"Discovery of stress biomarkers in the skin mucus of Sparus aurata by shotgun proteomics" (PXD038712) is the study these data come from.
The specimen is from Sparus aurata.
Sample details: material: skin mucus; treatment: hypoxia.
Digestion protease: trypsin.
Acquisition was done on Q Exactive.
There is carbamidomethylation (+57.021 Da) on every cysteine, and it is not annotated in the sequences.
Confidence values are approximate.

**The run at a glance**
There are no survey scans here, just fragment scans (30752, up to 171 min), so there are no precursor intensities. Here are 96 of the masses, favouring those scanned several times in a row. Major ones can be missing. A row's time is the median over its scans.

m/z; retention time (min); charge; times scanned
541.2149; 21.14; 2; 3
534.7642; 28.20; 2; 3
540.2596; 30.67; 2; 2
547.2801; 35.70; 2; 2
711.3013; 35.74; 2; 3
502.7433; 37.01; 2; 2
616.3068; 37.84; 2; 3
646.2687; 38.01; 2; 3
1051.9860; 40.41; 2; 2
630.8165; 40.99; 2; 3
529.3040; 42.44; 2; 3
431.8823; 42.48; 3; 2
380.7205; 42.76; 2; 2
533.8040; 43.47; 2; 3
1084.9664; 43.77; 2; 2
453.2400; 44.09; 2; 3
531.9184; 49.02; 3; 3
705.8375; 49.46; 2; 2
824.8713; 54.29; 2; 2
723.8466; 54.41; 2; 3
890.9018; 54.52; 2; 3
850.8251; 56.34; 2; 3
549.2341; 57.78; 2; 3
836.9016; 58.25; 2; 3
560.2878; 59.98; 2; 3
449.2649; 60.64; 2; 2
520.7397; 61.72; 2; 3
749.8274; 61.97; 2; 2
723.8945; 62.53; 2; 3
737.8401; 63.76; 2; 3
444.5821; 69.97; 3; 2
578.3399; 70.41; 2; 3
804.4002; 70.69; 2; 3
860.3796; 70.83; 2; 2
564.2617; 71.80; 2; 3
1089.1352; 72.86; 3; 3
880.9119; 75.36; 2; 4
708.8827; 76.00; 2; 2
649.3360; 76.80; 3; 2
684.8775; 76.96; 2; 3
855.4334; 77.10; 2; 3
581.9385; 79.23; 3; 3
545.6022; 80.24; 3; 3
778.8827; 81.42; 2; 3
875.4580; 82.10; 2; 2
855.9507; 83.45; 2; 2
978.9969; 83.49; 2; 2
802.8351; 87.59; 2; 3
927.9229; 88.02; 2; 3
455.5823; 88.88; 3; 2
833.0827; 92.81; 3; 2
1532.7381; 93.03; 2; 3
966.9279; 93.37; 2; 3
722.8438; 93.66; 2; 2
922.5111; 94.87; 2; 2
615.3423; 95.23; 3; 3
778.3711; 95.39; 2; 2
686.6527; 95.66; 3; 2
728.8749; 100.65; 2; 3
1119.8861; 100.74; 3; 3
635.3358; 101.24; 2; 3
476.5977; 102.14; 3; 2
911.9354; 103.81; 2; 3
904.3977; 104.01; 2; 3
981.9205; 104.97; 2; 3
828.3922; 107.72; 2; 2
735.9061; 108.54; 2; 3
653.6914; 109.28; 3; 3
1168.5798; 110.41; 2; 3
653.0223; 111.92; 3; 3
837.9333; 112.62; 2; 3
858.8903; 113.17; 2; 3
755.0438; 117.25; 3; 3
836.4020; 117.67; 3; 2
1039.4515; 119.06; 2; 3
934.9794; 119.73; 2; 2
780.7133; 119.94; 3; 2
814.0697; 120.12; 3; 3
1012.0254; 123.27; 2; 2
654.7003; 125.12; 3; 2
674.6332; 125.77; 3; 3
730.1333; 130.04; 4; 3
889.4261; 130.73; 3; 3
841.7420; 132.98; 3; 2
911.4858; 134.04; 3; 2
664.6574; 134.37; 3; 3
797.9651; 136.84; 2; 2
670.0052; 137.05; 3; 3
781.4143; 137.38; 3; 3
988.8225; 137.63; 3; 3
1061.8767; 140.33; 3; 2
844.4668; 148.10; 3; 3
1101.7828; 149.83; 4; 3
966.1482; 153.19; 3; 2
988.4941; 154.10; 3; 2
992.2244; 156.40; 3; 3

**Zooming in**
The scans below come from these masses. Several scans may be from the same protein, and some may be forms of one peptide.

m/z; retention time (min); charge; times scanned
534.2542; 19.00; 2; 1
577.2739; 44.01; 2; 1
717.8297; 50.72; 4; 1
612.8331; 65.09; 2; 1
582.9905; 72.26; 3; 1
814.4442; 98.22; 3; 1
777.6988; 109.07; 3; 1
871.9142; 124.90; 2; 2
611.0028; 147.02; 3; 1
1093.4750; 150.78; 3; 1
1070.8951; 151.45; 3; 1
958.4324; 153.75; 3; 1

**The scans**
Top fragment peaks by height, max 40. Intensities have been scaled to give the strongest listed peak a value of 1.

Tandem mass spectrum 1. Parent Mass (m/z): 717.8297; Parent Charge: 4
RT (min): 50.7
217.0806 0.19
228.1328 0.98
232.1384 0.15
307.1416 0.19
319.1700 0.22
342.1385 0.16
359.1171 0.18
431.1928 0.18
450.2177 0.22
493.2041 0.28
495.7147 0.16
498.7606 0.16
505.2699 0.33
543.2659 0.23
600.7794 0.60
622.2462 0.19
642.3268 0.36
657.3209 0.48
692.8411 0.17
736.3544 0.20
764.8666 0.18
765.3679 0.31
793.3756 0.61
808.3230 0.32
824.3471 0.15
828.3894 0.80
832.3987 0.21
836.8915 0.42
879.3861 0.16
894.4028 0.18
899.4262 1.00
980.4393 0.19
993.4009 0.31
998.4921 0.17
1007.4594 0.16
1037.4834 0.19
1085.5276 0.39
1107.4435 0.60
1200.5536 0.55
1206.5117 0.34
Peak assignments:
232.1384  y2 +GR
319.1700  y3 +S
505.2699  y5 +SV
642.3268  y6 +H
828.3894  y8 +GE
899.4262  y9 +A
450.2177  y9^2
998.4921  y10 +V
1085.5276  y11 +S
543.2659  y11^2
1200.5536  y12 +D
600.7794  y12^2
657.3209  y13^2 +I
692.8411  y14^2 +A
736.3544  y15^2 +S
764.8666  y16^2 +G
793.3756  y17^2 +G
836.8915  y18^2 +S
824.3471  b9
980.4393  b11 +VG
217.0806  int(SE)
228.1328  int(VAG)
765.3679  y16^2+i
First choice: TSPAEHGGSVGSESGGSAIDSVAGEHSVSGR
Conf.: high, 99%
Source protein: Ubiquitin protein ligase E3 component n-recognin 4 (UBR4, A0A671TLH6)

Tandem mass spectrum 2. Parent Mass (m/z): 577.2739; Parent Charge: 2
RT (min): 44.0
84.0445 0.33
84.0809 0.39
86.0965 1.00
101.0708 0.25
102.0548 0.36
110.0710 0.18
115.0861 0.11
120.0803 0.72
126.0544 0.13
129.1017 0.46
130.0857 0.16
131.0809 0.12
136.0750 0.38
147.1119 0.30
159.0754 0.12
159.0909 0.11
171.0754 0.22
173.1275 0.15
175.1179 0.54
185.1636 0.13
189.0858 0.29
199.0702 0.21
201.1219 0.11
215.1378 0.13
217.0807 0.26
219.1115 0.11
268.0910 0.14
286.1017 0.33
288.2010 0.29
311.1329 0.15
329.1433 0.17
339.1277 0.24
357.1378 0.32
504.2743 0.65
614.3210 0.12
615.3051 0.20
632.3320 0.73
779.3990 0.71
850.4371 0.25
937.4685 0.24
Peak assignments:
175.1179  y1 +R
288.2010  y2 +L
504.2743  y4 +SE
632.3320  y5 +Q
779.3990  y6 +F
850.4371  y7 +A
937.4685  y8 +S
217.0807  b2 +ES
614.3210  y5-H2O
615.3051  y5-NH3
199.0702  b2-H2O
286.1017  b3-H2O
357.1378  b4-H2O
102.0548  a1
189.0858  a2
131.0809  int(SA-CO)
159.0754  int(SA)
219.1115  int(AF)
84.0445  immonium E-H2O
86.0965  immonium L/I
101.0708  immonium Q
120.0803  immonium F
First choice: ESSAFQSELR
Conf.: fairly high, 90%
Source protein: Ubiquitin protein ligase E3 component n-recognin 4 (UBR4, A0A671TLH6)

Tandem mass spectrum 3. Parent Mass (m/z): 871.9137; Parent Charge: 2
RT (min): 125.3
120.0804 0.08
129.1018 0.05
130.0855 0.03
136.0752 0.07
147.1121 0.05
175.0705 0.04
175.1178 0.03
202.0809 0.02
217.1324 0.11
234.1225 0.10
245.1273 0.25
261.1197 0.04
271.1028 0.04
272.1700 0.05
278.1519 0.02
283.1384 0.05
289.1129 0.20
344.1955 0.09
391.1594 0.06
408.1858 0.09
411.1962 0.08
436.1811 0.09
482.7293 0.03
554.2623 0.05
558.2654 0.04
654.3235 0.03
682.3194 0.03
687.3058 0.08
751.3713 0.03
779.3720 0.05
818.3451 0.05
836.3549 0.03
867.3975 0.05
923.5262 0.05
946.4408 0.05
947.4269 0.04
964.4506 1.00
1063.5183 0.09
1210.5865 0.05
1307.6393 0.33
Peak assignments:
147.1121  y1 +K
278.1519  y2 +M
554.2623  y4 +FE
682.3194  y5 +Q
867.3975  y7 +GQ
964.4506  y8 +P
482.7293  y8^2
1063.5183  y9 +V
1210.5865  y10 +F
1307.6393  y11 +P
654.3235  y11^2
175.0705  b2 +SS
289.1129  b3 +N
436.1811  b4 +F
779.3720  b7 +PFV
129.1018  y1-H2O
130.0855  y1-NH3
946.4408  y8-H2O
947.4269  y8-NH3
271.1028  b3-H2O
261.1197  a3
408.1858  a4
751.3713  a7
202.0809  int(SN)
217.1324  int(FP-CO)
245.1273  int(FP)
283.1384  int(PGQ)
344.1955  int(PFV)
411.1962  int(PGQQ)
558.2654  int(PGQQF)
687.3058  int(PGQQFE)
120.0804  immonium F
First choice: SSNFPFVPGQQFEMK
Conf.: high, 99%
Source protein: Galectin (LOC115597236, A0A671TPT3)

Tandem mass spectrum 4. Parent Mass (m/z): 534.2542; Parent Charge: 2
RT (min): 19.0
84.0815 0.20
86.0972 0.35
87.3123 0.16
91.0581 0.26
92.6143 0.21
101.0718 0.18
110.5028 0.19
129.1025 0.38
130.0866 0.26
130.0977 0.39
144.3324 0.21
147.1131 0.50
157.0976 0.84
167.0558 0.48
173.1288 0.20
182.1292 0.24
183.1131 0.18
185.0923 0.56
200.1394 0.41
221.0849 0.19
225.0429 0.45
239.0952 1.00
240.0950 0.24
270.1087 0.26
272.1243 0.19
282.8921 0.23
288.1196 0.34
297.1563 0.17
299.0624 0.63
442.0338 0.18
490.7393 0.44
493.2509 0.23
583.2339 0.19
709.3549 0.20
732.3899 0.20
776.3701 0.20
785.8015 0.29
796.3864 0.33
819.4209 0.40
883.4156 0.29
Peak assignments:
147.1131  y1 +K
709.3549  y7
796.3864  y8 +S
883.4156  y9 +S
490.7393  y10^2 +P
185.0923  b2 +SP
272.1243  b3 +S
129.1025  y1-H2O
130.0866  y1-NH3
732.3899  y8-CH4SO
819.4209  y9-CH4SO
157.0976  a2
84.0815  immonium K-NH3
86.0972  immonium L/I
First choice: SPSSGM(ox)GSTLK
Conf.: high, 99%
Source protein: Ubiquitin protein ligase E3 component n-recognin 4 (UBR4, A0A671TLH6)

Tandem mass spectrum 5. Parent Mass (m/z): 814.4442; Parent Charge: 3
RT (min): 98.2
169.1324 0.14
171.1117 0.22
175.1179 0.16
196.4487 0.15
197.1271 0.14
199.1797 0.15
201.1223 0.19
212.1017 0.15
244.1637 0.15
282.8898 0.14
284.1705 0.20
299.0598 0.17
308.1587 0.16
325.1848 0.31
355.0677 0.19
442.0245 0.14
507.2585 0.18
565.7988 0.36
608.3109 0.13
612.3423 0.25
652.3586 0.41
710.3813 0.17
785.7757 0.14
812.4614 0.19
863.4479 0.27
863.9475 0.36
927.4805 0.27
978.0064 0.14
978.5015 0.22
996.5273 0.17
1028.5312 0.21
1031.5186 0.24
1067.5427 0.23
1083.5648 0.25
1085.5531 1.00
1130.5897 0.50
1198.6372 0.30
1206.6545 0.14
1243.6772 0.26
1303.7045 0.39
Peak assignments:
284.1705  y2 +HK
612.3423  y5 +TNL
812.4614  y7 +SI
927.4805  y8 +D
1028.5312  y9 +T
1085.5531  y10 +G
1198.6372  y11 +I
171.1117  b2 +GL
608.3109  b6
1031.5186  b10
1130.5897  b11 +V
565.7988  b11^2
1243.6772  b12 +L
1067.5427  y10-H2O
325.1848  b4-H2O
507.2585  b10-H2O^2
201.1223  int(SI)
First choice: GLATQHPPTQVLIGTDSITNLHK
Conf.: high, 99%
Source protein: Ubiquitin protein ligase E3 component n-recognin 4 (UBR4, A0A671TLH6)

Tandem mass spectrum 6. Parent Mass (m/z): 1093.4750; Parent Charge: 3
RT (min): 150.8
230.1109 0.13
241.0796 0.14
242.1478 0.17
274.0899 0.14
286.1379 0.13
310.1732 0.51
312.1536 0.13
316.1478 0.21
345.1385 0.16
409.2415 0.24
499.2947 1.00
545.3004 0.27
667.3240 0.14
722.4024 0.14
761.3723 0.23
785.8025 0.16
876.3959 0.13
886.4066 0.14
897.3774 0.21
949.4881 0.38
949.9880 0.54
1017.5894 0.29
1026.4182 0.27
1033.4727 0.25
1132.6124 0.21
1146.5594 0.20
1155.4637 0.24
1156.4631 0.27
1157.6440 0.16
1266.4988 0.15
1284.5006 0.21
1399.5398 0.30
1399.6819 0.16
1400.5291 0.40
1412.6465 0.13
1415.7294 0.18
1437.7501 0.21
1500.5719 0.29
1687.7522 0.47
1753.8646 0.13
Peak assignments:
310.1732  y2 +YK
409.2415  y3 +V
667.3240  y5 +EE
897.3774  y7 +DD
1026.4182  y8 +E
1155.4637  y9 +E
1284.5006  y10 +E
1500.5719  y12 +TD
886.4066  b9
1033.4727  b10 +F
1146.5594  b11 +I
1266.4988  y10-H2O
286.1379  int(LGD)
316.1478  int(SLD)
1156.4631  y9+i
First choice: GLLGDATEEFIESLDSTTDEEEDDEEVYK
Conf.: fairly high, 90%
Source protein: Ubiquitin protein ligase E3 component n-recognin 4 (UBR4, A0A671TLH6)
Probable co-eluting peptide: TQDMGSAFIQTQQLNAAMADTFLEHMCLLDIDSEPTTAR, 4+, precursor 1093.50. Ions: b2 230.1109, b3 345.1385, y5 545.3004, y7 761.3723, y8 876.3959

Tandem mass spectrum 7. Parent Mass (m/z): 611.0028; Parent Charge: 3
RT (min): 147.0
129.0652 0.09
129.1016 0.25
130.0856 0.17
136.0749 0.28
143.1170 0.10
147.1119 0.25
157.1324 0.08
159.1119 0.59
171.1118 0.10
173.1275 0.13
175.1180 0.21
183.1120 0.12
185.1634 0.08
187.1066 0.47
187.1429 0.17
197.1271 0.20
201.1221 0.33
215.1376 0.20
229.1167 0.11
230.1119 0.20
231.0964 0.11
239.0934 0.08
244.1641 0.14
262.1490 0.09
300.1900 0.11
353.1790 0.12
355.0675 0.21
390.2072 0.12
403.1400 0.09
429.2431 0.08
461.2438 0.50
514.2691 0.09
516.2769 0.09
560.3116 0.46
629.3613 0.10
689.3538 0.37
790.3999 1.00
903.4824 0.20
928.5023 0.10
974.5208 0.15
Peak assignments:
175.1180  y1 +R
262.1490  y2 +S
390.2072  y3 +Q
461.2438  y4 +A
560.3116  y5 +V
689.3538  y6 +E
790.3999  y7 +T
903.4824  y8 +I
974.5208  y9 +A
187.1066  b2 +SV
300.1900  b3 +L
928.5023  b9
159.1119  a2
143.1170  int(VA-CO)
171.1118  int(VA)
173.1275  int(VT-CO)
183.1120  int(VT-H2O)
187.1429  int(LT-CO)
197.1271  int(LT-H2O)
201.1221  int(VT)
215.1376  int(LT)
229.1167  int(EV)
230.1119  int(TQ)
231.0964  int(TE)
First choice: SVLTQVTQAITEVAQSR
Conf.: high, 99%
Source protein: Ubiquitin protein ligase E3 component n-recognin 4 (UBR4, A0A671TLH6)

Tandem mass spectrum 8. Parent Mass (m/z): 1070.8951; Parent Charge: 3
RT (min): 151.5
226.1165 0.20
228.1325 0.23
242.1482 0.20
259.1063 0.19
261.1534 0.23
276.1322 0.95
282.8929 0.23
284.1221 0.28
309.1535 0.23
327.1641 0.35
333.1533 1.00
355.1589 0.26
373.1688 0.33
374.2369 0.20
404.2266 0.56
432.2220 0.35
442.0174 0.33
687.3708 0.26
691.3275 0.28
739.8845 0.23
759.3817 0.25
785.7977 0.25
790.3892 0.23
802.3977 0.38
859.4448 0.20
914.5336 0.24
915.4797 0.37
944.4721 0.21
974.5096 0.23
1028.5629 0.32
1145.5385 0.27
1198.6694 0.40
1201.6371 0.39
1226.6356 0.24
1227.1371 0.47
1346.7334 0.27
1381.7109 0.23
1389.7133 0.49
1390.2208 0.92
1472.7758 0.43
Peak assignments:
691.3275  y6
790.3892  y7 +V
974.5096  y9 +AL
1201.6371  y11 +NL
1472.7758  y14 +GTL
739.8845  b13^2
First choice: (pyro)-QQLVKPEMNTLNVM(ox)LGTLNLALVAEQESK
Conf.: low, 55%
Alternatives: (pyro)-QQLVKPEM(ox)NTLNVMLGTLNLALVAEQESK, very low, 5%
The peaks do not settle the modification site.
Source protein: Ubiquitin protein ligase E3 component n-recognin 4 (UBR4, A0A671TLH6), if the peptide is right

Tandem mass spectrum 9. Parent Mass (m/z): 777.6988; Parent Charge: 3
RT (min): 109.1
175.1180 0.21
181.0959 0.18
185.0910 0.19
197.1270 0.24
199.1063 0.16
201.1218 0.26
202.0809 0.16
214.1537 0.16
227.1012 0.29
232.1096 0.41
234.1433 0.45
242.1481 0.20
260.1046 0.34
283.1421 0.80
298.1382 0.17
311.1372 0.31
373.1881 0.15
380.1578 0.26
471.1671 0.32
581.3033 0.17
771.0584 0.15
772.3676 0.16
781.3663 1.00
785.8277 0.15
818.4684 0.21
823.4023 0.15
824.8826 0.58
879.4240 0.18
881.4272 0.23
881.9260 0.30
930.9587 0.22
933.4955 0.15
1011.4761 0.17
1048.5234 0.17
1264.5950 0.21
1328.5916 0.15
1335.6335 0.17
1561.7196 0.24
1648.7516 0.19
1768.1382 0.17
Peak assignments:
234.1433  y2 +SK
818.4684  y7
933.4955  y8 +D
1048.5234  y9 +D
1264.5950  y11 +SE
1335.6335  y12 +A
1561.7196  y14 +PE
781.3663  y14^2
1648.7516  y15 +S
824.8826  y15^2
881.4272  y16^2 +L
930.9587  y17^2 +V
311.1372  b2 +FY
471.1671  b3 +C
772.3676  y14-H2O^2
283.1421  a2
185.0910  int(SP)
199.1063  int(PE-CO)
201.1218  int(LS)
227.1012  int(PE)
232.1096  int(CV-CO)
260.1046  int(CV)
298.1382  int(PEA)
373.1881  int(CVL)
881.9260  y16^2+i
First choice: FYCVLSPEASEDDISRLDSK
Conf.: high, 99%
Source protein: Ubiquitin protein ligase E3 component n-recognin 4 (UBR4, A0A671TLH6)

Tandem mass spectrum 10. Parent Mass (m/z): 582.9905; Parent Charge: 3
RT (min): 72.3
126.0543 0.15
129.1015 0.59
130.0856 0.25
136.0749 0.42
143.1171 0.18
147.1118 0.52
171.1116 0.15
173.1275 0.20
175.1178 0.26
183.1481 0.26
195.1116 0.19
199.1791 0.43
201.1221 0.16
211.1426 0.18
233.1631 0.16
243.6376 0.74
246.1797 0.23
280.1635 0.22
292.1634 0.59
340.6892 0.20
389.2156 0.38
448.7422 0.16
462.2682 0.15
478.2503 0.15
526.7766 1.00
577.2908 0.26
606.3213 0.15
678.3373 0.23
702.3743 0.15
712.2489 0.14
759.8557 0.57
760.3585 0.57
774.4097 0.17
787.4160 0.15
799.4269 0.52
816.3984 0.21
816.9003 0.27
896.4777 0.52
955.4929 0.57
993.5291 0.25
Peak assignments:
175.1178  y1 +R
702.3743  y6
799.4269  y7 +P
896.4777  y8 +P
448.7422  y8^2
993.5291  y9 +P
171.1116  b2 +VA
462.2682  b5 +PPP
143.1171  a2
First choice: VAPPPPPPPPPLETSPR with an M+1 precursor
Conf.: fairly high, 90%
Source protein: Ubiquitin protein ligase E3 component n-recognin 4 (UBR4, A0A671TLH6)

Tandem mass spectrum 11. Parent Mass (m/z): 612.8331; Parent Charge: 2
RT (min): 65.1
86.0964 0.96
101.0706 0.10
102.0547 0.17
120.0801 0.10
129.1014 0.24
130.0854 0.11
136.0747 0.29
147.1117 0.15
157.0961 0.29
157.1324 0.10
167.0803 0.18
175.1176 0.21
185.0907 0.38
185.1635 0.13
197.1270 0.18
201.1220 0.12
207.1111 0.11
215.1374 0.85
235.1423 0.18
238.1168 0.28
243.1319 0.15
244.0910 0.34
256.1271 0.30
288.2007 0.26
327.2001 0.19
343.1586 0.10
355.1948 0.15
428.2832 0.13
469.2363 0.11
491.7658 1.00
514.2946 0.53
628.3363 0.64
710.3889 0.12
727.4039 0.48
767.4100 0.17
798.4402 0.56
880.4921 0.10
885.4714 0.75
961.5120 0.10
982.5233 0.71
Peak assignments:
175.1176  y1 +R
288.2007  y2 +L
514.2946  y4 +PE
628.3363  y5 +N
727.4039  y6 +V
798.4402  y7 +A
885.4714  y8 +S
982.5233  y9 +P
491.7658  y9^2
243.1319  b2 +EL
102.0547  a1
215.1374  a2
157.0961  int(PS-CO)
167.0803  int(PS-H2O)
185.0907  int(PS)
238.1168  int(PSA-H2O)
256.1271  int(PSA)
355.1948  int(PSAV)
469.2363  int(PSAVN)
86.0964  immonium L/I
First choice: ELPSAVNPELR
Conf.: high, 99%
Source protein: Ubiquitin protein ligase E3 component n-recognin 4 (UBR4, A0A671TLH6)

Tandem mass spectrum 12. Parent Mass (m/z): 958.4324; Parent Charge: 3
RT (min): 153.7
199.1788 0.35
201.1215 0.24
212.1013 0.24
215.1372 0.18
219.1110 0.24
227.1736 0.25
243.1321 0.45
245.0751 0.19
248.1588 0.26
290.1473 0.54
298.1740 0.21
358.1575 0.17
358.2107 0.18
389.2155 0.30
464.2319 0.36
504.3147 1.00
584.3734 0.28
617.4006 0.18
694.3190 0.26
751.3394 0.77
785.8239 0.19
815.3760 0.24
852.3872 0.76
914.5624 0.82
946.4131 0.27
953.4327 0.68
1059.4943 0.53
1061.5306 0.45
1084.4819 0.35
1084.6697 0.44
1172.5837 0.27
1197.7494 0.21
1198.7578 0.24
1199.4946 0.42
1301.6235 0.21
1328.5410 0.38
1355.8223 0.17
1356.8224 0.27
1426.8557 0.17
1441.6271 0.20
Peak assignments:
248.1588  y2 +TK
464.2319  y4 +SE
694.3190  y6 +TE
751.3394  y7 +G
852.3872  y8 +T
953.4327  y9 +T
1084.4819  y10 +M
1199.4946  y11 +D
1328.5410  y12 +E
1441.6271  y13 +L
227.1736  b2 +LI
815.3760  b7
946.4131  b8 +M
1059.4943  b9 +L
1172.5837  b10 +L
1301.6235  b11 +E
199.1788  a2
215.1372  int(LE-CO)
243.1321  int(LE)
245.0751  int(DE)
358.1575  int(IDE)
358.2107  int(MLL)
First choice: LIDETQDMLLEMLEDMTTGTESETK
Conf.: fairly high, 90%
Source protein: Ubiquitin protein ligase E3 component n-recognin 4 (UBR4, A0A671TLH6)

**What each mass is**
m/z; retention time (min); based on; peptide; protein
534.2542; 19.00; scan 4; SPSSGM(ox)GSTLK; UBR4
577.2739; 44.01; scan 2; ESSAFQSELR; UBR4
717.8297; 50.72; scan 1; TSPAEHGGSVGSESGGSAIDSVAGEHSVSGR; UBR4
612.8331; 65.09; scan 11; ELPSAVNPELR; UBR4
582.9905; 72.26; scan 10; VAPPPPPPPPPLETSPR with an M+1 precursor; UBR4
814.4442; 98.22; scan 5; GLATQHPPTQVLIGTDSITNLHK; UBR4
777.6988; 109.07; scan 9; FYCVLSPEASEDDISRLDSK; UBR4
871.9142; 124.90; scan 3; SSNFPFVPGQQFEMK; Galectin (A0A671TPT3)
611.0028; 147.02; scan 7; SVLTQVTQAITEVAQSR; UBR4
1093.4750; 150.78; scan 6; GLLGDATEEFIESLDSTTDEEEDDEEVYK; UBR4
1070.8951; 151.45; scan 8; (pyro)-QQLVKPEMNTLNVM(ox)LGTLNLALVAEQESK (uncertain); UBR4, if the peptide is right
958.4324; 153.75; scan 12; LIDETQDMLLEMLEDMTTGTESETK; UBR4

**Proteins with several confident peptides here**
- Scans 1, 2, 4, 5, 6, 7, 9, 10, 11 and 12: 10 peptides of Ubiquitin protein ligase E3 component n-recognin 4 (UBR4, A0A671TLH6). These scans cover residues 158-168, 586-602, 806-822, 909-928, 1697-1717, 2848-2878, 4226-4250, 4389-4417 and 4638-4660 of its 5093 residues. Scan 8 may belong here too.